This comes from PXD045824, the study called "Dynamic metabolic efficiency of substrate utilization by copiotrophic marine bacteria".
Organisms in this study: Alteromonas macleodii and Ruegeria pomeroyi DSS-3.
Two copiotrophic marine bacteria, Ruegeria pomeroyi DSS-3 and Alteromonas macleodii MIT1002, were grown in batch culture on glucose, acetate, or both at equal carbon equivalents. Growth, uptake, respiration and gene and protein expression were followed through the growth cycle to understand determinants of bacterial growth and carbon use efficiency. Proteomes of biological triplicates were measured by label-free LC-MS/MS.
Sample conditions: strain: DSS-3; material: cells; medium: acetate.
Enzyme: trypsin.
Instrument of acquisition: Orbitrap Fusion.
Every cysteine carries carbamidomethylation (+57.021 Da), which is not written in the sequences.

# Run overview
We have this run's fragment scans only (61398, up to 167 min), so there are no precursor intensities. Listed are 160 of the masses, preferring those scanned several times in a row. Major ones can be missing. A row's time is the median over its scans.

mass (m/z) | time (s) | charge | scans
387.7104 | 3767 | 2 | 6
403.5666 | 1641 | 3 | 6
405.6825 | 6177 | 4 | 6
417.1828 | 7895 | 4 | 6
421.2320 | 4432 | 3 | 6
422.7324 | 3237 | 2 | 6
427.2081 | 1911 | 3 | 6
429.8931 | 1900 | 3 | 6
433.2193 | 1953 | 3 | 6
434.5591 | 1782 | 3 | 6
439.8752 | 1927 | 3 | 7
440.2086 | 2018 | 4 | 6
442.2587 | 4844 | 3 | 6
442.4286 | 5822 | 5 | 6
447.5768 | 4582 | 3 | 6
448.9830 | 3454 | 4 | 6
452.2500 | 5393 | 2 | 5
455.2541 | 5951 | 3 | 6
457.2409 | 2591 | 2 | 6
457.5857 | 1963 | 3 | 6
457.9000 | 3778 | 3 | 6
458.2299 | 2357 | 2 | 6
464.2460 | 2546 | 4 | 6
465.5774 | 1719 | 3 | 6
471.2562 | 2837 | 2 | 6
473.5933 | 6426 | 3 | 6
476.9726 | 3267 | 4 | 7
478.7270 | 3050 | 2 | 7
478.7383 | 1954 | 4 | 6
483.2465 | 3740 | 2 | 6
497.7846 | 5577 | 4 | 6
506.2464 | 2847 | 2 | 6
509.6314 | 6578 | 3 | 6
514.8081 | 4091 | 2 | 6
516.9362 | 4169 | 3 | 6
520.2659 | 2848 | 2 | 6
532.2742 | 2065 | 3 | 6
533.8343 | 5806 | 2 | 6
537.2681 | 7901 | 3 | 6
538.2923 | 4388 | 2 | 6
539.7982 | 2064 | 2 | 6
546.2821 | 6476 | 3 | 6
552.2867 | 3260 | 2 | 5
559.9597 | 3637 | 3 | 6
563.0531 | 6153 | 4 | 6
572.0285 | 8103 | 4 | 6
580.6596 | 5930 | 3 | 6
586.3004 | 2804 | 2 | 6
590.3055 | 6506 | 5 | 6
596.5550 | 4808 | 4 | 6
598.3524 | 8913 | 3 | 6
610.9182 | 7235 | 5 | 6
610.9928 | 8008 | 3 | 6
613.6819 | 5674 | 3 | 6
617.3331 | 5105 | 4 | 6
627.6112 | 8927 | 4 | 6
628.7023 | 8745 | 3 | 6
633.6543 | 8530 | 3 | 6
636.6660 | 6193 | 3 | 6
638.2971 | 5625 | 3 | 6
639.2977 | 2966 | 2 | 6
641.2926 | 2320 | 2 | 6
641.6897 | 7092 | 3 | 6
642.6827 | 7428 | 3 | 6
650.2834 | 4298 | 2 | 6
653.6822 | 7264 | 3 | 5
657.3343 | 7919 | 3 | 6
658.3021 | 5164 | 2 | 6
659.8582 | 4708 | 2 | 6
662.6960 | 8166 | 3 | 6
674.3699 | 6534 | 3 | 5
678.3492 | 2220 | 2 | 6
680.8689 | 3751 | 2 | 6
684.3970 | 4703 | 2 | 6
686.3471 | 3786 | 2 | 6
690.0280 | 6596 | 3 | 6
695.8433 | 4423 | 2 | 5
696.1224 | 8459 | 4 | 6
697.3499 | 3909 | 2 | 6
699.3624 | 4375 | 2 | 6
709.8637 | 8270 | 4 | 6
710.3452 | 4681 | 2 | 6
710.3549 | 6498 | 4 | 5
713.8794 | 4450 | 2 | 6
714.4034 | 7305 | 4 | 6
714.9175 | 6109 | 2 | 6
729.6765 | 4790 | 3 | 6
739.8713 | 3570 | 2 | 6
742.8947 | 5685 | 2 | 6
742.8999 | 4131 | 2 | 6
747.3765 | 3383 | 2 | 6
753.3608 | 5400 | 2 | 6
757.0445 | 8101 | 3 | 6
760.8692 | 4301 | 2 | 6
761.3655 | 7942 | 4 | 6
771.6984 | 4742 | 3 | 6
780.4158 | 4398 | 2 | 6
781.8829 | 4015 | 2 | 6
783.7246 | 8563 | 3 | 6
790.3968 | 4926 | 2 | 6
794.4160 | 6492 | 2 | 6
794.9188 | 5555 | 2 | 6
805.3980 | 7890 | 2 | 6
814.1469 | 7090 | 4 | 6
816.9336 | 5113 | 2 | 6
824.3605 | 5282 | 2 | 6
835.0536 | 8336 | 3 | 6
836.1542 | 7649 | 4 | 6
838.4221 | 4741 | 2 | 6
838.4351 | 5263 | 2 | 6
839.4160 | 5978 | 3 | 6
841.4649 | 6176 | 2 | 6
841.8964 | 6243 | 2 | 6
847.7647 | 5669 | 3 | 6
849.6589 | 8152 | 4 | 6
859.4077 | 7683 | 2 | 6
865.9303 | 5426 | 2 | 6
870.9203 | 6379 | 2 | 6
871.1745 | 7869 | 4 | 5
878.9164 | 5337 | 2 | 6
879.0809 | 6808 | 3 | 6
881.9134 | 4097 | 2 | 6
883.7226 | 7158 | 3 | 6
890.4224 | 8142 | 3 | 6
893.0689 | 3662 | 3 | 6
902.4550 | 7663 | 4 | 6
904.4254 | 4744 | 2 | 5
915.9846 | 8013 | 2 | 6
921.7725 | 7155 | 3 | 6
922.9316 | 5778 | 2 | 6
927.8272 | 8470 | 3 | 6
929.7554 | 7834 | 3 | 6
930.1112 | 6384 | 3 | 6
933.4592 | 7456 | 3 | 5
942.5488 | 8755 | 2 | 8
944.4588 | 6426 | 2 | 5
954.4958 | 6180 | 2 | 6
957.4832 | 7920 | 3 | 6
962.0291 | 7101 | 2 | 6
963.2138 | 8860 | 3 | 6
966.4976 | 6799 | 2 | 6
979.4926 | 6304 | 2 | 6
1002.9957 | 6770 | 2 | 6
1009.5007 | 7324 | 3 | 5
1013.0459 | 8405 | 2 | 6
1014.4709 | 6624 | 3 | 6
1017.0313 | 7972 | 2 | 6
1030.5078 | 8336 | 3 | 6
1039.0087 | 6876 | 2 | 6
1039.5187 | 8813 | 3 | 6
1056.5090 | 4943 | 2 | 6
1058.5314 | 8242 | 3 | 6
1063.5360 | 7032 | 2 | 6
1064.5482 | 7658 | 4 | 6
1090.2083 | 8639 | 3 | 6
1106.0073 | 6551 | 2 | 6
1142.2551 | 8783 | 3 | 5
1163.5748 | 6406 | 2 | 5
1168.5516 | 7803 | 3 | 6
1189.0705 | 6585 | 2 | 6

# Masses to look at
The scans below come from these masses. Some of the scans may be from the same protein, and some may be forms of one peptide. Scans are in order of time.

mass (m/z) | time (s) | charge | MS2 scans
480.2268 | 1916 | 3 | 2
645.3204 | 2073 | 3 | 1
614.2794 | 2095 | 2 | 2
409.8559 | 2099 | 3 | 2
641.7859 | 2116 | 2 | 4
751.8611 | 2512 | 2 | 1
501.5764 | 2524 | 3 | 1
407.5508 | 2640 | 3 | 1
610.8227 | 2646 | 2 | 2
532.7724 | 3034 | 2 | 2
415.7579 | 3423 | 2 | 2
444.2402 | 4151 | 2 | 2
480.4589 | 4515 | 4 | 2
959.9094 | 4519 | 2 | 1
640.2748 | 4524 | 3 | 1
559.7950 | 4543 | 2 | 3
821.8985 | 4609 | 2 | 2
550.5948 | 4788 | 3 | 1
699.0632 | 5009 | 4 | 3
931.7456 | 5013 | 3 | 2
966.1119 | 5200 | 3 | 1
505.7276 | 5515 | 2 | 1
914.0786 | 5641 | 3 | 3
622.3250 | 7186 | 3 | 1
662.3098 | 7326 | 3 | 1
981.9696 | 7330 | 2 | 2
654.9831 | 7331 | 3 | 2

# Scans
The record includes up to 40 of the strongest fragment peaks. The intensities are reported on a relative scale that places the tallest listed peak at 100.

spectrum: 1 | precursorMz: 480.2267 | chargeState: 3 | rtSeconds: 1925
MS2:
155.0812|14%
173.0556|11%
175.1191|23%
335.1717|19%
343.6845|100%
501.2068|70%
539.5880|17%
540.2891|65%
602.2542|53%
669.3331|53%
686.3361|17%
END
Putative peptide: RGGDDTPAEGPNPR
Estimated confidence: probable
Marked peaks: int. GP = 155.0812, int. GD = 173.0556, y1 = 175.1191, y6(2+) = 335.1717, b5 = 501.2068, y5 = 540.2891, b6 = 602.2542, y6 = 669.3331

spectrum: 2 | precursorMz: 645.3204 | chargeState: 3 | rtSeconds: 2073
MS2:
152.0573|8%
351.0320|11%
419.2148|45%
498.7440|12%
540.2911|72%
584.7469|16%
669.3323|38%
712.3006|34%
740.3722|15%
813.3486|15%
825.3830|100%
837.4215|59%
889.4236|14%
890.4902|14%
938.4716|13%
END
Putative peptide: GVKPNRGGDDTPAEGPNPR
Estimated confidence: probable
Marked peaks: y8(2+) = 419.2148, b10(2+) = 498.7440, y5 = 540.2911, y6 = 669.3323, y7 = 740.3722, y16(2+) = 825.3830, y8 = 837.4215, y17(2+) = 889.4236, y9 = 938.4716

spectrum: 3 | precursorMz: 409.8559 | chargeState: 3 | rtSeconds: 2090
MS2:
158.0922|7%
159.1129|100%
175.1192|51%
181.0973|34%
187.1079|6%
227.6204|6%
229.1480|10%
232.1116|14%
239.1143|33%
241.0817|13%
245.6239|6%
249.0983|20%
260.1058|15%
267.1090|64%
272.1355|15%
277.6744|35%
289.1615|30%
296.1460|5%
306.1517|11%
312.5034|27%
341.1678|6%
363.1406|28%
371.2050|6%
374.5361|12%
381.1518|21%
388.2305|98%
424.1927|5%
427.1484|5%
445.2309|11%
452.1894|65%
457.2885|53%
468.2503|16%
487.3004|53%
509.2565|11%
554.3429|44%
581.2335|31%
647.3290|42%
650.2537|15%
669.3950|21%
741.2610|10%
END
Putative peptide: HENAECVVNR
Estimated confidence: confident
Marked peaks: y1-17 = 158.0922, y1 = 175.1192, int. CV-28 = 232.1116, a2 = 239.1143, b2-18 = 249.0983, int. CV = 260.1058, b2 = 267.1090, y2-17 = 272.1355, y2 = 289.1615, b3-18 = 363.1406, y3-17 = 371.2050, b3 = 381.1518, y3 = 388.2305, a4 = 424.1927, b4 = 452.1894, y4 = 487.3004, b5 = 581.2335, y5 = 647.3290, b6 = 741.2610

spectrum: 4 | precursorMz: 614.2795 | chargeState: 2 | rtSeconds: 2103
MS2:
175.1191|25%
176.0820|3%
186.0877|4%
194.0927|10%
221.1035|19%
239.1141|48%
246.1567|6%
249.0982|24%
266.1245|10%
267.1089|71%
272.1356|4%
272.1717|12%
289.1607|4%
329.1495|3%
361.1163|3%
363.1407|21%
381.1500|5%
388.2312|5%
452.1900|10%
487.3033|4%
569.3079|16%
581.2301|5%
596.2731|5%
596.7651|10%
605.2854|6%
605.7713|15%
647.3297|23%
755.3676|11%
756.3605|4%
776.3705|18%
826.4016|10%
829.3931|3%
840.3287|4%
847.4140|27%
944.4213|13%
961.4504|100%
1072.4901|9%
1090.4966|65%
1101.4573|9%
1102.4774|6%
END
The same neutral mass as scan 3, in a different charge state and at about the same time. Shared peaks include scan 3's b3, b4, b5, y1, y2, y3, y4 and y5.
Putative peptide: HENAECVVNR
Estimated confidence: confident
Marked peaks: y1 = 175.1191, int. NA = 186.0877, a2 = 239.1141, b2-18 = 249.0982, b2 = 267.1089, y2-17 = 272.1356, y2 = 289.1607, int. AEC = 361.1163, b3-18 = 363.1407, b3 = 381.1500, y3 = 388.2312, b4 = 452.1900, y4 = 487.3033, b5 = 581.2301, precursor-17(2+) = 605.7713, y5 = 647.3297, y6 = 776.3705, y7-18 = 829.3931, b7 = 840.3287, y7 = 847.4140, y8-17 = 944.4213, y8 = 961.4504, y9-18 = 1072.4901, y9 = 1090.4966

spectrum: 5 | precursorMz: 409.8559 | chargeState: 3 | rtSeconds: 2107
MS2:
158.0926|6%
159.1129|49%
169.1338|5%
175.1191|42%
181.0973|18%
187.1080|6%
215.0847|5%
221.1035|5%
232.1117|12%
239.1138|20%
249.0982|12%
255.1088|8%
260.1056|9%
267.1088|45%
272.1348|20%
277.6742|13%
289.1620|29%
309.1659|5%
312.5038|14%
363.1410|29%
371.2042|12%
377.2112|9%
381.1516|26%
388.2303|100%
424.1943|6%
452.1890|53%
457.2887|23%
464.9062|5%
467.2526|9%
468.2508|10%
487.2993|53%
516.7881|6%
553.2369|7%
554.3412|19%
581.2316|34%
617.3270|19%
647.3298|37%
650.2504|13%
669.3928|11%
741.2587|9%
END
The same precursor as scan 3 and at about the same time. Shared peaks include scan 3's b4, b5, b6, y1, y2, y3, y4 and y5.
Putative peptide: HENAECVVNR
Estimated confidence: confident
Marked peaks: y1-17 = 158.0926, y1 = 175.1191, int. CV-28 = 232.1117, a2 = 239.1138, b2-18 = 249.0982, int. CV = 260.1056, b2 = 267.1088, y2-17 = 272.1348, y2 = 289.1620, b3-18 = 363.1410, y3-17 = 371.2042, b3 = 381.1516, y3 = 388.2303, a4 = 424.1943, b4 = 452.1890, y4 = 487.2993, a5 = 553.2369, b5 = 581.2316, y5 = 647.3298, b6 = 741.2587

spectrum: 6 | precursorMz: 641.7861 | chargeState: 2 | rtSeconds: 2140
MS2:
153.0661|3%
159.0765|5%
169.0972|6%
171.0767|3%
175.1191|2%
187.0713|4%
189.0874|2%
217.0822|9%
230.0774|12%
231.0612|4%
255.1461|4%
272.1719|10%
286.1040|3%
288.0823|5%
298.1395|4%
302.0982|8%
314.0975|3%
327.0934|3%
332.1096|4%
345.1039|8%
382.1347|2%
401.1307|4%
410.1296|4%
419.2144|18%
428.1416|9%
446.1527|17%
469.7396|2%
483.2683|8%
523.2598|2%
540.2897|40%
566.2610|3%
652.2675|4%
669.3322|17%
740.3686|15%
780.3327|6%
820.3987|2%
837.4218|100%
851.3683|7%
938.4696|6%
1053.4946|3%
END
Against scan 1, this peptide measures about 156.10 Da lighter. Recurring here: scan 1's y1, y5 and y6. Shifted by that mass: scan 1's b5 to 345.1039 (b4 here), b6 to 446.1527 (b5 here).
Putative peptide: GGDDTPAEGPNPR
Estimated confidence: confident
Marked peaks: int. EG-28 = 159.0765, int. PA = 169.0972, y1 = 175.1191, int. EG = 187.0713, int. DT-28 = 189.0874, int. DT = 217.0822, b3 = 230.0774, int. DD = 231.0612, y2-17 = 255.1461, y2 = 272.1719, int. GDD = 288.0823, int. PAE = 298.1395, int. DDT-18 = 314.0975, b4-18 = 327.0934, int. DDT = 332.1096, b4 = 345.1039, y8(2+) = 419.2144, b5-18 = 428.1416, b5 = 446.1527, y9(2+) = 469.7396, y4 = 483.2683, y5-17 = 523.2598, y5 = 540.2897, int. PAEGPN = 566.2610, y6 = 669.3322, y7 = 740.3686, y8-17 = 820.3987, y8 = 837.4218, y9 = 938.4696, y10 = 1053.4946

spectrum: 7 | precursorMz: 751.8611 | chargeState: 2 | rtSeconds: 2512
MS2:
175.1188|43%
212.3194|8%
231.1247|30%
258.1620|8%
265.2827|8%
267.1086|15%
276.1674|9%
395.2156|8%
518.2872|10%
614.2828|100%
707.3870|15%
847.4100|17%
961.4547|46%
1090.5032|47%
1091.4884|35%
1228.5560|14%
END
Against scan 4, this peptide measures about 275.16 Da heavier. Shared peaks include scan 4's y1, y7, y8 and y9.
Putative peptide: FKHENAECVVNR
Estimated confidence: probable
Marked peaks: y1 = 175.1188, b2-18 = 258.1620, int. HE = 267.1086, b2 = 276.1674, b3-18 = 395.2156, y10(2+) = 614.2828, y7 = 847.4100, y8 = 961.4547, y9 = 1090.5032

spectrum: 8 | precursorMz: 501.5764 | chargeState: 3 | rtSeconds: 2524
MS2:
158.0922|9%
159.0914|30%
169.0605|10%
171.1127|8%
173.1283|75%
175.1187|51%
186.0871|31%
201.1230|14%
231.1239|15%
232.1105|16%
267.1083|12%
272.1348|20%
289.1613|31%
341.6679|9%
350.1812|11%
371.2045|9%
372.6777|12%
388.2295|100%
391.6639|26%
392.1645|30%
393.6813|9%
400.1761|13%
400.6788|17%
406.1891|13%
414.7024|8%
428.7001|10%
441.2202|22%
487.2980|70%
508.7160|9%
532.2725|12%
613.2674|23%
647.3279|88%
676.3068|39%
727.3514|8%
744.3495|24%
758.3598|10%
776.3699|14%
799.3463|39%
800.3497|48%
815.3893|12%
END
Compared with scan 3, this peptide measures about 275.16 Da heavier. Shared peaks include that scan's y1, y2, y3, y4 and y5. Moved by the same mass: that scan's b4 to 727.3514 (b6 here).
Putative peptide: FKHENAECVVNR
Estimated confidence: confident
Marked peaks: y1-17 = 158.0922, y1 = 175.1187, int. NA = 186.0871, int. HE = 267.1083, y2-17 = 272.1348, y2 = 289.1613, y3-17 = 371.2045, y3 = 388.2295, b7(2+) = 428.7001, y4 = 487.2980, b8(2+) = 508.7160, y5 = 647.3279, b6 = 727.3514, y6-18 = 758.3598, y6 = 776.3699

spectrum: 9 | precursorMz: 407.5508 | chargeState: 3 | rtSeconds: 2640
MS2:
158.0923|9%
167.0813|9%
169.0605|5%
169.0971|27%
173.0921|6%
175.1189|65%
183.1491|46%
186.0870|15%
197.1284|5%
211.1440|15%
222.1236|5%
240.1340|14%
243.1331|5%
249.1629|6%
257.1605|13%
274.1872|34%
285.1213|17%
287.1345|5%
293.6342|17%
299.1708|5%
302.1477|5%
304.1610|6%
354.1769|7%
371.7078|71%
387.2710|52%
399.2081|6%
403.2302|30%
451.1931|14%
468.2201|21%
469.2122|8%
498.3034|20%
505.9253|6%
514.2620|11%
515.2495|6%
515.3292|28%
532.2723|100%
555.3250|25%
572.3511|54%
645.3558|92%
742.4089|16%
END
Putative peptide: EKNNYGQIVR
Estimated confidence: confident
Marked peaks: y1-17 = 158.0923, y1 = 175.1189, b2-18 = 240.1340, y2-17 = 257.1605, y2 = 274.1872, int. GQI = 299.1708, b3-18 = 354.1769, y3 = 387.2710, b4-18 = 468.2201, y4-17 = 498.3034, b9-17(2+) = 515.2495, y4 = 515.3292, y5-17 = 555.3250, y5 = 572.3511

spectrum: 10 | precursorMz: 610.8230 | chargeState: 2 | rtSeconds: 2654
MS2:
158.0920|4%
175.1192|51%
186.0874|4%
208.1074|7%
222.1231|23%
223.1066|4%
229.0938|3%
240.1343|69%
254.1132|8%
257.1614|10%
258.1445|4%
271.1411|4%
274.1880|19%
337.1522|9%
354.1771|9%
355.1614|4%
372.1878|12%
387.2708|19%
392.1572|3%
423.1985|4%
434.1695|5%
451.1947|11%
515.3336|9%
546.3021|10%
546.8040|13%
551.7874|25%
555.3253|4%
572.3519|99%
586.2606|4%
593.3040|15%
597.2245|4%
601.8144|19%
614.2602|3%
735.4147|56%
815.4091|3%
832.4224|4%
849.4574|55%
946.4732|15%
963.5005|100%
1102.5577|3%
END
The same neutral mass as scan 9, at another charge and at about the same time. Recurring here: that scan's y1, y2, y3, y4 and y5.
Putative peptide: EKNNYGQIVR
Estimated confidence: confident
Marked peaks: y1-17 = 158.0920, y1 = 175.1192, int. GQ = 186.0874, int. NN = 229.0938, b2-18 = 240.1343, y2-17 = 257.1614, b2 = 258.1445, y2 = 274.1880, b3-18 = 354.1771, b3-17 = 355.1614, b3 = 372.1878, y3 = 387.2708, int. NNY = 392.1572, y4 = 515.3336, y9(2+) = 546.3021, y9(2+) iso1 = 546.8040, y5-17 = 555.3253, y5 = 572.3519, precursor-18(2+) = 601.8144, y6 = 735.4147, y7 = 849.4574, y8-17 = 946.4732, y8 = 963.5005

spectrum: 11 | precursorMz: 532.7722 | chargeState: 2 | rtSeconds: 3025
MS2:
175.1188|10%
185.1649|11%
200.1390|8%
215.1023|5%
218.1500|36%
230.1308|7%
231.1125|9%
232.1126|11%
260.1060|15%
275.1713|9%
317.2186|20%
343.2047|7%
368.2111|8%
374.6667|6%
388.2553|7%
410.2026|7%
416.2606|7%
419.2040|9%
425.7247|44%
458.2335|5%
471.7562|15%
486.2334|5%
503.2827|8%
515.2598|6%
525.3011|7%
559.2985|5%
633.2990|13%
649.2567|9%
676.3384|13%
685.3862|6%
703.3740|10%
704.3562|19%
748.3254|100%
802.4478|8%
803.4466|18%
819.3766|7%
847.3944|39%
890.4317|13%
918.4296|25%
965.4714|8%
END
Putative peptide: VDDRFDVAK
Estimated confidence: confident
Marked peaks: y2-18 = 200.1390, b2 = 215.1023, y2 = 218.1500, y3 = 317.2186, y6(2+) = 368.2111, b6(2+) = 374.6667, int. DRF = 419.2040, y7(2+) = 425.7247, a4 = 458.2335, b4 = 486.2334, b5 = 633.2990, b6 = 748.3254, b7 = 847.3944, a8 = 890.4317, b8 = 918.4296, y8 = 965.4714

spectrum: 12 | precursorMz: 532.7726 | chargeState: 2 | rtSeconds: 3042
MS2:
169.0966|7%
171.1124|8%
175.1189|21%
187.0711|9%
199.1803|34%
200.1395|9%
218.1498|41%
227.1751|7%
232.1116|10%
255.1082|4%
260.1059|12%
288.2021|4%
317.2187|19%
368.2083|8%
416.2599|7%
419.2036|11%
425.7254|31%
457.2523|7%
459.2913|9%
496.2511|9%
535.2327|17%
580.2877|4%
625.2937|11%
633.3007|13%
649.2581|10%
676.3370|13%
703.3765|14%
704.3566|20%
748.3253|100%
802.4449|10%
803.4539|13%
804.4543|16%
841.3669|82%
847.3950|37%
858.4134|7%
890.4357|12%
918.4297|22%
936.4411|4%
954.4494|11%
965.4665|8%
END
The same precursor as scan 11 and at about the same time. Recurring here: scan 11's b6, b7, b8, y2, y3, y6(2+), y7(2+) and y8.
Putative peptide: VDDRFDVAK
Estimated confidence: confident
Marked peaks: int. VA = 171.1124, y2-18 = 200.1395, y2 = 218.1498, y3 = 317.2187, y6(2+) = 368.2083, int. DRF = 419.2036, y7(2+) = 425.7254, b5 = 633.3007, b6 = 748.3253, b7 = 847.3950, a8 = 890.4357, b8 = 918.4297, y8 = 965.4665

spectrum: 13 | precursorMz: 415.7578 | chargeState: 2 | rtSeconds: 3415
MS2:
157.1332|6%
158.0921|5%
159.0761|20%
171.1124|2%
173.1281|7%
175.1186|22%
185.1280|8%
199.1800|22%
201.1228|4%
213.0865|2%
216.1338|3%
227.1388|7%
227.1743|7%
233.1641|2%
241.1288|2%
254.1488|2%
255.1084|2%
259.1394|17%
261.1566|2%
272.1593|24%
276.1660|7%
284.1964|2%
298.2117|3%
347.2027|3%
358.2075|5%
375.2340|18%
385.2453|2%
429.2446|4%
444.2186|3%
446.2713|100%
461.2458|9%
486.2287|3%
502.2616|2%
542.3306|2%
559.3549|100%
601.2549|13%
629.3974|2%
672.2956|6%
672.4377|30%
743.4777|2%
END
Putative peptide: SAIIAVTR
Estimated confidence: confident
Marked peaks: int. AI-28 = 157.1332, y1-17 = 158.0921, b2 = 159.0761, int. AV = 171.1124, int. VT-28 = 173.1281, y1 = 175.1186, int. AI = 185.1280, int. II-28 = 199.1800, int. VT = 201.1228, int. II = 227.1743, b3-18 = 254.1488, y2-17 = 259.1394, b3 = 272.1593, y2 = 276.1660, int. IAV = 284.1964, int. AII = 298.2117, y3-17 = 358.2075, y3 = 375.2340, b4 = 385.2453, y4-17 = 429.2446, y4 = 446.2713, y5-17 = 542.3306, y5 = 559.3549, y6 = 672.4377, y7 = 743.4777
Probably co-isolated: DRVDDALNATR, charge 3, m/z 415.88; its peaks: y3 = 347.2027, y4 = 461.2458, b4 = 486.2287, b5 = 601.2549, b6 = 672.2956

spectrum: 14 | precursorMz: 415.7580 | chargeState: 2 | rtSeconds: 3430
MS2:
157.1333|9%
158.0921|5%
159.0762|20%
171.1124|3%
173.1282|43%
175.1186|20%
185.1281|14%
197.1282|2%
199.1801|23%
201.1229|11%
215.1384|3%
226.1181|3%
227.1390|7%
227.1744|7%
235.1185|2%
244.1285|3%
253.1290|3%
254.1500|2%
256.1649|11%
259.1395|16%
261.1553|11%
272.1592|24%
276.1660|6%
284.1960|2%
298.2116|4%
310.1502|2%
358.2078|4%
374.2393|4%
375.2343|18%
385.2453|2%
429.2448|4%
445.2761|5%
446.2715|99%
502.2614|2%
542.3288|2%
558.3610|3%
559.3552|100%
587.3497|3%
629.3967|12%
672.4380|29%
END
The same precursor as scan 13 and at about the same time. The peaks in common include that scan's b3, b4, y1, y2, y3, y4, y5 and y6.
Putative peptide: SAIIAVTR
Estimated confidence: confident
Marked peaks: int. AI-28 = 157.1333, y1-17 = 158.0921, b2 = 159.0762, int. AV = 171.1124, int. VT-28 = 173.1282, y1 = 175.1186, int. AI = 185.1281, int. II-28 = 199.1801, int. VT = 201.1229, int. II = 227.1744, b3-18 = 254.1500, y2-17 = 259.1395, b3 = 272.1592, y2 = 276.1660, int. IAV = 284.1960, int. AII = 298.2116, y3-17 = 358.2078, y3 = 375.2343, b4 = 385.2453, y4-17 = 429.2448, y4 = 446.2715, y5-17 = 542.3288, y5 = 559.3552, y6 = 672.4380

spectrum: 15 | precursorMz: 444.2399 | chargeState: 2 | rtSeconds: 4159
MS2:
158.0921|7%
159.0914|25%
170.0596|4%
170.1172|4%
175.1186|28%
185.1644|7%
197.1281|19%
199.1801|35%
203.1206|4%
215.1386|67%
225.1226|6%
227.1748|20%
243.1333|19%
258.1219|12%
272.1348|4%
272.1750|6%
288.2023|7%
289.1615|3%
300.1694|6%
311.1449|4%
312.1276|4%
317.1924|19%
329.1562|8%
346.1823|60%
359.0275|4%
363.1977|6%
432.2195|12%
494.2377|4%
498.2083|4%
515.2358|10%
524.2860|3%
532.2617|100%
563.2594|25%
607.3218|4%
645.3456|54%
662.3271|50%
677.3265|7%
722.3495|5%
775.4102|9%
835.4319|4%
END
Putative peptide: EIIWGNR
Estimated confidence: confident
Marked peaks: y1-17 = 158.0921, immonium W = 159.0914, y1 = 175.1186, a2 = 215.1386, b2-18 = 225.1226, b2 = 243.1333, y4-17(2+) = 258.1219, y2-17 = 272.1348, int. IW-28 = 272.1750, y2 = 289.1615, int. IW = 300.1694, y3-17 = 329.1562, y3 = 346.1823, y4-17 = 515.2358, b4-18 = 524.2860, y4 = 532.2617, y5 = 645.3456
Probably co-isolated: LLVMDAAR, charge 2, m/z 444.75; its peaks: b2 = 227.1748, y3 = 317.1924, y4 = 432.2195, y5 = 563.2594, y6 = 662.3271, y7 = 775.4102

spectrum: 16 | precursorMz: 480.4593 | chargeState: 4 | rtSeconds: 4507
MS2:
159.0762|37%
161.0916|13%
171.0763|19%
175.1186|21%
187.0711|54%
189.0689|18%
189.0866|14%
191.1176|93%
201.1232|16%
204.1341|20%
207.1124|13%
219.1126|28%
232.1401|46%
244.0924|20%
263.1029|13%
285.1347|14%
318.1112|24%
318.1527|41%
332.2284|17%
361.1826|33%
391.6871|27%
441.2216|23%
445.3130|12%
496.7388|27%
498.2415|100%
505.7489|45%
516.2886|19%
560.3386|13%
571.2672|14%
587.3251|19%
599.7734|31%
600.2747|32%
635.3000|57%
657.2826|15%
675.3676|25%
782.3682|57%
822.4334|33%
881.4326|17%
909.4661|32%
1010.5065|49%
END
Putative peptide: AFGDNTDGMEVFHHEGR
Estimated confidence: confident
Marked peaks: y1 = 175.1186, int. GM = 189.0689, a2 = 191.1176, b2 = 219.1126, y2 = 232.1401, int. FH = 285.1347, int. GME = 318.1112, y5(2+) = 318.1527, y3 = 361.1826, y6(2+) = 391.6871, y7(2+) = 441.2216, y8-18(2+) = 496.7388, y4 = 498.2415, y9(2+) = 571.2672, y10(2+) = 599.7734, y10(2+) iso1 = 600.2747, y5 = 635.3000, y11(2+) = 657.2826, y6 = 782.3682, y7 = 881.4326
Probably co-isolated: ADAGITSFDDLKGK, charge 3, m/z 479.91; its peaks: b2 = 187.0711, y2 = 204.1341, y3 = 332.2284, y4 = 445.3130, y5 = 560.3386, y6 = 675.3676, y7 = 822.4334, y8 = 909.4661

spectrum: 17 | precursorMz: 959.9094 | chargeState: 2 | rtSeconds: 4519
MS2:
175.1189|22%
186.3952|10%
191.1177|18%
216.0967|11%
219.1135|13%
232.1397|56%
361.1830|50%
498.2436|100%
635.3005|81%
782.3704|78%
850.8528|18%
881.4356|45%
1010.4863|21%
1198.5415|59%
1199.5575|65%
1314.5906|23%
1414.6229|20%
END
The same neutral mass as scan 16, in a different charge state and at about the same time. The peaks in common include scan 16's b2, y1, y2, y3, y4, y5, y6 and y7.
Putative peptide: AFGDNTDGMEVFHHEGR
Estimated confidence: confident
Marked peaks: y1 = 175.1189, a2 = 191.1177, int. NT = 216.0967, b2 = 219.1135, y2 = 232.1397, y3 = 361.1830, y4 = 498.2436, y5 = 635.3005, y6 = 782.3704, y15(2+) = 850.8528, y7 = 881.4356, y8 = 1010.4863, y10 = 1198.5415, y12 = 1414.6229

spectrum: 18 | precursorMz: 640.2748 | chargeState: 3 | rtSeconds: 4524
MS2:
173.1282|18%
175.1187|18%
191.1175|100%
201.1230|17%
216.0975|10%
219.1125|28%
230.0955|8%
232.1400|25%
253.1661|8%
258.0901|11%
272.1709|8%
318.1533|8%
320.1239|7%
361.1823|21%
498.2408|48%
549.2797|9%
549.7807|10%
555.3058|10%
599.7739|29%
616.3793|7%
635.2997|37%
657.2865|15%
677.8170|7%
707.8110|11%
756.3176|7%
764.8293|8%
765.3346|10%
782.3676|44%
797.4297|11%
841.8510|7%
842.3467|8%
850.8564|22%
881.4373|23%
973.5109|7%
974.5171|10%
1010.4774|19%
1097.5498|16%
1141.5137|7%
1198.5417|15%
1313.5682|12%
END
The same neutral mass as scan 17, in a different charge state and at about the same time. Shared peaks include scan 17's y3, y4, y5, y6, y7, y8, y10 and y15(2+).
Putative peptide: AFGDNTDGMEVFHHEGR
Estimated confidence: confident
Marked peaks: y1 = 175.1187, a2 = 191.1175, int. NT = 216.0975, b2 = 219.1125, y2 = 232.1400, y5(2+) = 318.1533, int. FGD = 320.1239, y3 = 361.1823, y4 = 498.2408, y10(2+) = 599.7739, y5 = 635.2997, y11(2+) = 657.2865, y12(2+) = 707.8110, y13-17(2+) = 756.3176, y13(2+) = 764.8293, y6-17 = 765.3346, y6 = 782.3676, y15-18(2+) = 841.8510, y15-17(2+) = 842.3467, y15(2+) = 850.8564, y7 = 881.4373, y8 = 1010.4774, y9 = 1141.5137, y10 = 1198.5417, y11 = 1313.5682

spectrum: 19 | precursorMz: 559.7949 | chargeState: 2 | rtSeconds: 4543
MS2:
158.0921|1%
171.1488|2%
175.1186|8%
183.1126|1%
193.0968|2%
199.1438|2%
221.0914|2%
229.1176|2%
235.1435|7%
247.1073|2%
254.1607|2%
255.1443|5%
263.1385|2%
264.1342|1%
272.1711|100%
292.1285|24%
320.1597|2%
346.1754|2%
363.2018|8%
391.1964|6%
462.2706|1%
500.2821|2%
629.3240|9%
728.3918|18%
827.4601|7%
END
Putative peptide: AGYVVEIDPR
Estimated confidence: confident
Marked peaks: y1-17 = 158.0921, int. VV-28 = 171.1488, y1 = 175.1186, int. GY-28 = 193.0968, int. VV = 199.1438, int. GY = 221.0914, int. VE = 229.1176, int. YV-28 = 235.1435, y2-18 = 254.1607, y2-17 = 255.1443, int. YV = 263.1385, a3 = 264.1342, y2 = 272.1711, b3 = 292.1285, int. GYV = 320.1597, a4 = 363.2018, b4 = 391.1964, y4 = 500.2821, y5 = 629.3240, y6 = 728.3918, y7 = 827.4601

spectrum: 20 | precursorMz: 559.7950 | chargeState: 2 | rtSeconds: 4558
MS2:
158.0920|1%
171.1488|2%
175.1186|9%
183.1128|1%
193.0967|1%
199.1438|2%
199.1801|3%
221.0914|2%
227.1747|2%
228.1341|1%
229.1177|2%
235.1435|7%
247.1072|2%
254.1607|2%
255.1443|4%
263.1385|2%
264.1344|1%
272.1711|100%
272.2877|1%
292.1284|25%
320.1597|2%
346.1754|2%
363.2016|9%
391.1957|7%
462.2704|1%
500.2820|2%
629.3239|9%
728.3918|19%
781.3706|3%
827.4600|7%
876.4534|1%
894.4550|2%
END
Same precursor as scan 19 and at about the same time. Recurring here: scan 19's b3, b4, y1, y2, y4, y5, y6 and y7.
Putative peptide: AGYVVEIDPR
Estimated confidence: confident
Marked peaks: y1-17 = 158.0920, int. VV-28 = 171.1488, y1 = 175.1186, int. GY-28 = 193.0967, int. VV = 199.1438, int. GY = 221.0914, int. VE = 229.1177, int. YV-28 = 235.1435, y2-18 = 254.1607, y2-17 = 255.1443, int. YV = 263.1385, a3 = 264.1344, y2 = 272.1711, b3 = 292.1284, int. GYV = 320.1597, a4 = 363.2016, b4 = 391.1957, y4 = 500.2820, y5 = 629.3239, y6 = 728.3918, y7 = 827.4600

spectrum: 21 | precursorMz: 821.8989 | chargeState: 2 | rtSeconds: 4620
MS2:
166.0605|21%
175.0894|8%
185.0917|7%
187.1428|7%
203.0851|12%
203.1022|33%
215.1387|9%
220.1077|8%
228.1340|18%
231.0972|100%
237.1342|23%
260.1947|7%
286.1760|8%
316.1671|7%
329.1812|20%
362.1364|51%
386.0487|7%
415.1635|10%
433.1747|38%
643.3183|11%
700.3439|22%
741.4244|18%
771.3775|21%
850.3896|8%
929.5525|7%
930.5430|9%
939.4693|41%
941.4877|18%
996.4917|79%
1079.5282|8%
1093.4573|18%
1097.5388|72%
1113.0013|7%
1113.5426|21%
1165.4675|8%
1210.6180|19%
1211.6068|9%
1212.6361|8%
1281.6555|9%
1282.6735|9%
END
Putative peptide: TEMALTGPAAGHDLMK
Estimated confidence: confident
Marked peaks: int. MA-28 = 175.0894, int. LT-28 = 187.1428, int. MA = 203.0851, a2 = 203.1022, int. LT = 215.1387, b2 = 231.0972, int. ALT = 286.1760, int. MAL = 316.1671, b3 = 362.1364, b4-18 = 415.1635, b4 = 433.1747, y5 = 643.3183, y6 = 700.3439, y7 = 771.3775, y9 = 939.4693, y10 = 996.4917, y11-18 = 1079.5282, y11 = 1097.5388, y12 = 1210.6180, y13 = 1281.6555

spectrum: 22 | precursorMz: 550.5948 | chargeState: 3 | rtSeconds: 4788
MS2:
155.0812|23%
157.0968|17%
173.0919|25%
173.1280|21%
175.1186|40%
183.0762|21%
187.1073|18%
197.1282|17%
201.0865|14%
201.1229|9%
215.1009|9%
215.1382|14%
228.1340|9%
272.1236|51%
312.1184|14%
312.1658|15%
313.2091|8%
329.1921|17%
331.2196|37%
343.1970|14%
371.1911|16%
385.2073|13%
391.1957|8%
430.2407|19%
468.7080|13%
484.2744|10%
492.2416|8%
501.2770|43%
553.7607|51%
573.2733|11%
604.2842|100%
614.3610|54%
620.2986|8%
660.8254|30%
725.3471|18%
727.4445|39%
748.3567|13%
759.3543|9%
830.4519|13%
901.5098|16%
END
Putative peptide: EAEITGLCWSGDRR
Estimated confidence: confident
Marked peaks: a2 = 173.0919, y1 = 175.1186, b2-18 = 183.0762, int. IT-18 = 197.1282, b2 = 201.0865, int. IT = 215.1382, b3-18 = 312.1184, y2-18 = 313.2091, y2 = 331.2196, y7(2+) = 468.7080, y9(2+) = 553.7607, y5-17 = 573.2733, y10(2+) = 604.2842, y11(2+) = 660.8254, y12(2+) = 725.3471, y6-17 = 759.3543
Probably co-isolated: GVDVLIATPGR, charge 2, m/z 549.32; its peaks: b2 = 157.0968, b3 = 272.1236, y3 = 329.1921, b4 = 371.1911, y4 = 430.2407, b5 = 484.2744, y5 = 501.2770, y6 = 614.3610, y7 = 727.4445

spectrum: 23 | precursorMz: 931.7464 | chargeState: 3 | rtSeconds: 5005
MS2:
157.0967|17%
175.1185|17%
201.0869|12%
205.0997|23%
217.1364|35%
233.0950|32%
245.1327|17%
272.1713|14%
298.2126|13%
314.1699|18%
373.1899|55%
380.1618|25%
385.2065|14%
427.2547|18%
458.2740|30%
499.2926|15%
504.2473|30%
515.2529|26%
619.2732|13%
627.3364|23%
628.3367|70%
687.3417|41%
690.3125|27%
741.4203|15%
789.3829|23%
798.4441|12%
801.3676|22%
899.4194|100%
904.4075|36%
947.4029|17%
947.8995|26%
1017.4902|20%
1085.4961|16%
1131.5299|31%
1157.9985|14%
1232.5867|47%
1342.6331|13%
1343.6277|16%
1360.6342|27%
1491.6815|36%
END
Putative peptide: TMFVGVQHPGEEGDSHWPDGGDSVPR
Estimated confidence: probable
Marked peaks: y1 = 175.1185, a2 = 205.0997, b2 = 233.0950, y2 = 272.1713, b3 = 380.1618, y4 = 458.2740, y7 = 687.3417, y9 = 899.4194, y18(2+) = 947.4029, b17(2+) = 947.8995, y10 = 1085.4961, y22(2+) = 1157.9985
Probably co-isolated: MIQMQTNLDVADNSGAR, charge 2, m/z 932.44; its peaks: b2 = 245.1327, b3 = 373.1899, y5 = 504.2473, y6 = 619.2732, y7 = 690.3125, y8 = 789.3829, y9 = 904.4075, y10 = 1017.4902, y11 = 1131.5299, y12 = 1232.5867, y13 = 1360.6342, y14 = 1491.6815

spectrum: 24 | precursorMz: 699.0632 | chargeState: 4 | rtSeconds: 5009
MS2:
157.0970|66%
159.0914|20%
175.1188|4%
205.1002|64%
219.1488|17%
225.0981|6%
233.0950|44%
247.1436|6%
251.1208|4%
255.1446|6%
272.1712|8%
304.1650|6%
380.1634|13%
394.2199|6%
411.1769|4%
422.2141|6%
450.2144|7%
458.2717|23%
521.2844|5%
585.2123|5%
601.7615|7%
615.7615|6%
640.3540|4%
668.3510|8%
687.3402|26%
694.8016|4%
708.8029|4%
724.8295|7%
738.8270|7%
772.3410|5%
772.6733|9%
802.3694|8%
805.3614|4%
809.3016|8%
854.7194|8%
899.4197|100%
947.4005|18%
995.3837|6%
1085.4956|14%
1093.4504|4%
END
Same neutral mass as scan 23, in a different charge state and at about the same time. The peaks in common include that scan's b3, y1, y2, y4, y7, y9, y10 and y18(2+).
Putative peptide: TMFVGVQHPGEEGDSHWPDGGDSVPR
Estimated confidence: probable
Marked peaks: int. VG = 157.0970, immonium W = 159.0914, y1 = 175.1188, a2 = 205.1002, int. FV-28 = 219.1488, int. SH = 225.0981, b2 = 233.0950, int. FV = 247.1436, y2-17 = 255.1446, y2 = 272.1712, int. FVG = 304.1650, b3 = 380.1634, int. SHW = 411.1769, int. GVQH = 422.2141, y9(2+) = 450.2144, y4 = 458.2717, int. PGEEGD = 585.2123, y7 = 687.3402, precursor-17(4+) = 694.8016, y22(3+) = 772.3410, y22(3+) iso1 = 772.6733, y8 = 802.3694, y23(3+) = 805.3614, y9 = 899.4197, y18(2+) = 947.4005, y10 = 1085.4956

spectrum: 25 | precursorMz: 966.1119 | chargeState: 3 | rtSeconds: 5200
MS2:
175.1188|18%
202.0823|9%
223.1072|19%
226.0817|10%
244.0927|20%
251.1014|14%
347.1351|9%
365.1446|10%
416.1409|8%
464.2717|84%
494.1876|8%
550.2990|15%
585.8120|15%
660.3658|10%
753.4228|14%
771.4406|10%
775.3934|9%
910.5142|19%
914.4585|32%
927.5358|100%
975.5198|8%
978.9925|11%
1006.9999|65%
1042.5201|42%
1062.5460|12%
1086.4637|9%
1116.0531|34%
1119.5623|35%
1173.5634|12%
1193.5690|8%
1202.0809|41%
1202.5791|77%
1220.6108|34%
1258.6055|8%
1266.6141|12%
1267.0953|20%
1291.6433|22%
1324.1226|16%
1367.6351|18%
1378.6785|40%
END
Putative peptide: YSNEGDFAGQGNNQMLAGDPVTGEIRR
Estimated confidence: probable
Marked peaks: y1 = 175.1188, int. SN = 202.0823, a2 = 223.1072, int. NE-18 = 226.0817, int. NE = 244.0927, b2 = 251.1014, b3-18 = 347.1351, b3 = 365.1446, int. NEGD = 416.1409, y8(2+) = 464.2717, b4 = 494.1876, y10(2+) = 550.2990, y11(2+) = 585.8120, y8-17 = 910.5142, y17(2+) = 914.4585, y8 = 927.5358, y19(2+) = 1006.9999, y20(2+) = 1042.5201, y21(2+) = 1116.0531, y22(2+) = 1173.5634, y23-17(2+) = 1193.5690, y23(2+) = 1202.0809, y23(2+) iso1 = 1202.5791

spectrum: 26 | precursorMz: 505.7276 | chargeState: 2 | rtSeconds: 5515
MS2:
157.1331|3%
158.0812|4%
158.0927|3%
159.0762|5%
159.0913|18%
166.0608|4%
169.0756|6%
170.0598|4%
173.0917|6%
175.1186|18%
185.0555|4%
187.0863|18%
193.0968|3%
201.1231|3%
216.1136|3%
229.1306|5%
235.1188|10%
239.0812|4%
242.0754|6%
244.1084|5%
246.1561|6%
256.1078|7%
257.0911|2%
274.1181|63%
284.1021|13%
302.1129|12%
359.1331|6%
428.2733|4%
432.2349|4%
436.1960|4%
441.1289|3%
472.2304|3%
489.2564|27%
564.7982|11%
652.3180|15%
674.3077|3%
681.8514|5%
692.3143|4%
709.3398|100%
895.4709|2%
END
Putative peptide: DWGYGWAR
Estimated confidence: confident
Marked peaks: y1-17 = 158.0927, immonium W = 159.0913, y1 = 175.1186, int. WG-28 = 216.1136, y2-17 = 229.1306, int. WG = 244.1084, y2 = 246.1561, a2 = 274.1181, b2-18 = 284.1021, b2 = 302.1129, b3 = 359.1331, y3 = 432.2349, y4-17 = 472.2304, y4 = 489.2564, y5 = 652.3180, y6-17 = 692.3143, y6 = 709.3398

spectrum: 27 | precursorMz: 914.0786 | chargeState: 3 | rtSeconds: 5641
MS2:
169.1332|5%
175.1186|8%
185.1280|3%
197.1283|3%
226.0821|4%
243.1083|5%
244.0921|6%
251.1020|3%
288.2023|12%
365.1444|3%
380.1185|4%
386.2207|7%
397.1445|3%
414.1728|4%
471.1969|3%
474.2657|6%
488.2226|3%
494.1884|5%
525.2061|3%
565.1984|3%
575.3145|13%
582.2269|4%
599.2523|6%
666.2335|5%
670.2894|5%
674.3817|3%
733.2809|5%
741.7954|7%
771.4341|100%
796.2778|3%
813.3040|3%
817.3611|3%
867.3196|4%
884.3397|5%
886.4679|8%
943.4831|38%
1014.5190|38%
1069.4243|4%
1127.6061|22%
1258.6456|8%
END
Relative to scan 25, this peptide measures about 156.10 Da lighter. Recurring here: scan 25's b2, b3, b4 and y1. Moved by the same mass, divided by the ion's charge: that scan's y8 to 771.4341 (y7 here), y8(2+) to 386.2207 (y7(2+) here).
Putative peptide: YSNEGDFAGQGNNQMLAGDPVTGEIR
Estimated confidence: confident
Marked peaks: int. PV-28 = 169.1332, y1 = 175.1186, int. LA = 185.1280, int. PV = 197.1283, int. NE-18 = 226.0821, int. NQ = 243.1083, int. NE = 244.0921, b2 = 251.1020, y2 = 288.2023, b3 = 365.1444, y7(2+) = 386.2207, int. QGNN = 414.1728, y4 = 474.2657, b4 = 494.1884, y5 = 575.3145, b6 = 666.2335, y6 = 674.3817, y7 = 771.4341, b7-17 = 796.2778, b7 = 813.3040, b8-17 = 867.3196, b8 = 884.3397, y8 = 886.4679, y9 = 943.4831, y10 = 1014.5190, b10 = 1069.4243, y11 = 1127.6061, y12 = 1258.6456

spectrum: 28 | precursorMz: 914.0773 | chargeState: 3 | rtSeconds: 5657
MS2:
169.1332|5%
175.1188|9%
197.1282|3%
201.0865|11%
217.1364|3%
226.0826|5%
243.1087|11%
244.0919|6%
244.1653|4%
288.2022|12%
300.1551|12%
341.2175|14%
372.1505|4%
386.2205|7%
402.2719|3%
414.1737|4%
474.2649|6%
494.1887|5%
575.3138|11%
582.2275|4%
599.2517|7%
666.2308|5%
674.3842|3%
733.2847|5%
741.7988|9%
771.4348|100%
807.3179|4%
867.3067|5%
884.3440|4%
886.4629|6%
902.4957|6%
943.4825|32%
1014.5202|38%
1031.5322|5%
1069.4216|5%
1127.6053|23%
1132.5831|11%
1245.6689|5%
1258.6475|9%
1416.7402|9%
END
Same precursor as scan 27 and at about the same time. Recurring here: that scan's y6, y7, y7(2+), y8, y9, y10, y11 and y12.
Putative peptide: YSNEGDFAGQGNNQMLAGDPVTGEIR
Estimated confidence: confident
Marked peaks: int. PV-28 = 169.1332, y1 = 175.1188, int. PV = 197.1282, int. NE-18 = 226.0826, int. NQ = 243.1087, int. NE = 244.0919, y2 = 288.2022, int. GEI = 300.1551, y7(2+) = 386.2205, int. QGNN = 414.1737, y4 = 474.2649, b4 = 494.1887, y5 = 575.3138, b6 = 666.2308, y6 = 674.3842, y7 = 771.4348, b8-17 = 867.3067, b8 = 884.3440, y8 = 886.4629, y9 = 943.4825, y10 = 1014.5202, b10 = 1069.4216, y11 = 1127.6053, y12 = 1258.6475

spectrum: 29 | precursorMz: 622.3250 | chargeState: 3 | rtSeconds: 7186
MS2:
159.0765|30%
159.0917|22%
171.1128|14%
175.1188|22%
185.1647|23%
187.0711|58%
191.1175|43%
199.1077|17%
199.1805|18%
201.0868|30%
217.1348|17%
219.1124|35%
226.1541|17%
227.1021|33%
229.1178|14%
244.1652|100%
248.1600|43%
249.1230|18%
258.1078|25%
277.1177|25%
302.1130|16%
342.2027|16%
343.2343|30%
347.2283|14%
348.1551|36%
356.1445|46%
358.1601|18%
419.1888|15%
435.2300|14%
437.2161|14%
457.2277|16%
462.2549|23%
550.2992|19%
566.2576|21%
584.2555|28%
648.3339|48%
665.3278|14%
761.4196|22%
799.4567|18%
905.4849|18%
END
Putative peptide: FAFEAVAASTADEIVVPK
Estimated confidence: probable
Marked peaks: a2 = 191.1175, b2 = 219.1124, y2-18 = 226.1541, y2 = 244.1652, int. EIV = 342.2027, y3 = 343.2343, int. AFE = 348.1551, int. DEI = 358.1601, int. AFEA = 419.1888, int. DEIV = 457.2277, b5 = 566.2576, b6 = 665.3278, y7 = 799.4567
Probably co-isolated: GEAEPEEIDMLWDVTK, charge 3, m/z 621.29; its peaks: b2 = 187.0711, y2 = 248.1600, b3 = 258.1078, y3 = 347.2283, y4 = 462.2549, y5 = 648.3339, y6 = 761.4196

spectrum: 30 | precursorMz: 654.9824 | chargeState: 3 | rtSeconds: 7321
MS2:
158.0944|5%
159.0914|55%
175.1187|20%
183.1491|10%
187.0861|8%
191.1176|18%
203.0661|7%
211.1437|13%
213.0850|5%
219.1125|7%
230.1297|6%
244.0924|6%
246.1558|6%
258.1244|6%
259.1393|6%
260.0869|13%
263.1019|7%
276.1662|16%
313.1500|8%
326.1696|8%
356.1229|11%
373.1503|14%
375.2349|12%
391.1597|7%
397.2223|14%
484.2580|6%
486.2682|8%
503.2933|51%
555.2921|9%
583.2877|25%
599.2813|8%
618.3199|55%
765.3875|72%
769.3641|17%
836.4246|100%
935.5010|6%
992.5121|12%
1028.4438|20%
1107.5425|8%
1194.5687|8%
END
Putative peptide: WADPLWSDGVAFDQVTR
Estimated confidence: confident
Marked peaks: y1-17 = 158.0944, immonium W = 159.0914, y1 = 175.1187, int. PL-28 = 183.1491, int. AF-28 = 191.1176, int. SD = 203.0661, int. PL = 211.1437, int. DP = 213.0850, int. AF = 219.1125, a2 = 230.1297, int. DQ = 244.0924, b2 = 258.1244, y2-17 = 259.1393, int. SDG = 260.0869, int. FD = 263.1019, y2 = 276.1662, int. DPL = 326.1696, b3 = 373.1503, y3 = 375.2349, int. FDQ = 391.1597, int. PLW = 397.2223, int. PLWS = 484.2580, y4-17 = 486.2682, y4 = 503.2933, a5 = 555.2921, b5 = 583.2877, int. PLWSD = 599.2813, y5 = 618.3199, y6 = 765.3875, b6 = 769.3641, y7 = 836.4246, y8 = 935.5010, y9 = 992.5121, b9 = 1028.4438, y10 = 1107.5425, y11 = 1194.5687

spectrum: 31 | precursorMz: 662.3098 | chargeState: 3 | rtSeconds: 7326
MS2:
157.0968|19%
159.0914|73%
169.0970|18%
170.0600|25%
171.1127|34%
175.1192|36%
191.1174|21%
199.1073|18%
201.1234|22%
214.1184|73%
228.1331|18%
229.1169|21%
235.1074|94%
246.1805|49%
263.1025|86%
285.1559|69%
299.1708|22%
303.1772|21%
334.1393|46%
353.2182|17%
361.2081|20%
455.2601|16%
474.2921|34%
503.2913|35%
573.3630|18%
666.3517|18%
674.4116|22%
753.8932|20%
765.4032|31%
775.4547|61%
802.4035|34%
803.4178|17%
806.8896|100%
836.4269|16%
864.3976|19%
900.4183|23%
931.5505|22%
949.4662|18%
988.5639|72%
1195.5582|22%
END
Putative peptide: WADPLWSDGVAFDQVTR, carrying a sodium ion in place of a proton (+21.982 Da) at an undetermined site
Estimated confidence: possible
Marked peaks: immonium W = 159.0914, y1 = 175.1192, int. GVA = 228.1331, int. AFD = 334.1393, y4 = 503.2913, y6 = 765.4032, y14(2+) = 806.8896, y7 = 836.4269, y15(2+) = 864.3976

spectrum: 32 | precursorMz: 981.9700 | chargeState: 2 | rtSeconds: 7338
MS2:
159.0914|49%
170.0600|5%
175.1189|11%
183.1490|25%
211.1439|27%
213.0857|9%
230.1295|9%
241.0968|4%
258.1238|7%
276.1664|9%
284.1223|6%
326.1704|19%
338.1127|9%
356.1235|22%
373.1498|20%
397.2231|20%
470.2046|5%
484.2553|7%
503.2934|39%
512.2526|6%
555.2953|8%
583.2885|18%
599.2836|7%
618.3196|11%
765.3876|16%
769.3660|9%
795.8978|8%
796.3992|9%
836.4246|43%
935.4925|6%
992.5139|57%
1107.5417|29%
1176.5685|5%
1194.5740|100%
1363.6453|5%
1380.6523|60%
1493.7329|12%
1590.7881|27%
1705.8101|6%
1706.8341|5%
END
The same neutral mass as scan 30, in a different charge state and at about the same time. The peaks in common include that scan's y4, y5, y6, y7, y8, y9, y10 and y11.
Putative peptide: WADPLWSDGVAFDQVTR
Estimated confidence: confident
Marked peaks: immonium W = 159.0914, y1 = 175.1189, int. PL-28 = 183.1490, int. PL = 211.1439, int. DP = 213.0857, a2 = 230.1295, b2 = 258.1238, y2 = 276.1664, int. ADP = 284.1223, int. DPL = 326.1704, b3 = 373.1498, int. PLW = 397.2231, b4 = 470.2046, int. PLWS = 484.2553, y4 = 503.2934, int. DPLW = 512.2526, a5 = 555.2953, b5 = 583.2885, int. PLWSD = 599.2836, y5 = 618.3196, y6 = 765.3876, b6 = 769.3660, y14(2+) = 795.8978, y14(2+) iso1 = 796.3992, y7 = 836.4246, y8 = 935.4925, y9 = 992.5139, y10 = 1107.5417, y11-18 = 1176.5685, y11 = 1194.5740, y12 = 1380.6523, y13 = 1493.7329, y14 = 1590.7881, y15 = 1705.8101

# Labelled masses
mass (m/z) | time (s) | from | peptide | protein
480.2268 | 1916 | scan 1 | RGGDDTPAEGPNPR | Twin-arginine translocation pathway signal sequence domain protein (Q5LSA8)
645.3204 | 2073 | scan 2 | GVKPNRGGDDTPAEGPNPR | Twin-arginine translocation pathway signal sequence domain protein (Q5LSA8)
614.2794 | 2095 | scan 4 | HENAECVVNR | Twin-arginine translocation pathway signal sequence domain protein (Q5LSA8)
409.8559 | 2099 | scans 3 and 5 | HENAECVVNR | Twin-arginine translocation pathway signal sequence domain protein (Q5LSA8)
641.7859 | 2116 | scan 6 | GGDDTPAEGPNPR | Twin-arginine translocation pathway signal sequence domain protein (Q5LSA8)
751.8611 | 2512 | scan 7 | FKHENAECVVNR | Twin-arginine translocation pathway signal sequence domain protein (Q5LSA8)
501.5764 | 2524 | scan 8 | FKHENAECVVNR | Twin-arginine translocation pathway signal sequence domain protein (Q5LSA8)
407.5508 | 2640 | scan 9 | EKNNYGQIVR | Twin-arginine translocation pathway signal sequence domain protein (Q5LSA8)
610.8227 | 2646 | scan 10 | EKNNYGQIVR | Twin-arginine translocation pathway signal sequence domain protein (Q5LSA8)
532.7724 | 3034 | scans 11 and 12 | VDDRFDVAK | Twin-arginine translocation pathway signal sequence domain protein (Q5LSA8)
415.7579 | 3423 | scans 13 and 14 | SAIIAVTR | Twin-arginine translocation pathway signal sequence domain protein (Q5LSA8)
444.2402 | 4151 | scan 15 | EIIWGNR | Twin-arginine translocation pathway signal sequence domain protein (Q5LSA8)
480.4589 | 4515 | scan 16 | AFGDNTDGMEVFHHEGR | Twin-arginine translocation pathway signal sequence domain protein (Q5LSA8)
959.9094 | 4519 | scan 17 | AFGDNTDGMEVFHHEGR | Twin-arginine translocation pathway signal sequence domain protein (Q5LSA8)
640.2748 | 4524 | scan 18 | AFGDNTDGMEVFHHEGR | Twin-arginine translocation pathway signal sequence domain protein (Q5LSA8)
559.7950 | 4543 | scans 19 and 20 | AGYVVEIDPR | Twin-arginine translocation pathway signal sequence domain protein (Q5LSA8)
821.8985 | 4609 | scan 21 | TEMALTGPAAGHDLMK | Twin-arginine translocation pathway signal sequence domain protein (Q5LSA8)
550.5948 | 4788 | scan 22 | EAEITGLCWSGDRR | Twin-arginine translocation pathway signal sequence domain protein (Q5LSA8)
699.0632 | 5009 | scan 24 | TMFVGVQHPGEEGDSHWPDGGDSVPR | Twin-arginine translocation pathway signal sequence domain protein (Q5LSA8)
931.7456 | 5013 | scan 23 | TMFVGVQHPGEEGDSHWPDGGDSVPR | Twin-arginine translocation pathway signal sequence domain protein (Q5LSA8)
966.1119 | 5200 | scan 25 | YSNEGDFAGQGNNQMLAGDPVTGEIRR | Twin-arginine translocation pathway signal sequence domain protein (Q5LSA8)
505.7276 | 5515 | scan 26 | DWGYGWAR | Twin-arginine translocation pathway signal sequence domain protein (Q5LSA8)
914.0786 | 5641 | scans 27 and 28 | YSNEGDFAGQGNNQMLAGDPVTGEIR | Twin-arginine translocation pathway signal sequence domain protein (Q5LSA8)
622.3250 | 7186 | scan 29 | FAFEAVAASTADEIVVPK | Twin-arginine translocation pathway signal sequence domain protein (Q5LSA8)
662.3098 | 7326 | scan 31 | WADPLWSDGVAFDQVTR with a sodium ion in place of a proton (+21.982 Da); the site is not settled (only a guess) | Twin-arginine translocation pathway signal sequence domain protein (Q5LSA8), if the peptide is right
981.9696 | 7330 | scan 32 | WADPLWSDGVAFDQVTR | Twin-arginine translocation pathway signal sequence domain protein (Q5LSA8)
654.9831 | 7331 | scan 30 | WADPLWSDGVAFDQVTR | Twin-arginine translocation pathway signal sequence domain protein (Q5LSA8)

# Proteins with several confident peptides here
- Scans 1, 2, 3, 4, 5, 6, 7, 8, 9, 10, 11, 12, 13, 14, 15, 16, 17, 18, 19, 20, 21, 22, 23, 24, 25, 26, 27, 28, 29, 30 and 32: 19 peptides of Twin-arginine translocation pathway signal sequence domain protein (SPO1860, Q5LSA8). These scans cover residues 67-84, 94-110, 119-135, 148-154, 202-217, 277-293, 301-310, 325-336, 447-475, 540-566 and 573-620 of its 627 residues. Scan 31 may belong here too.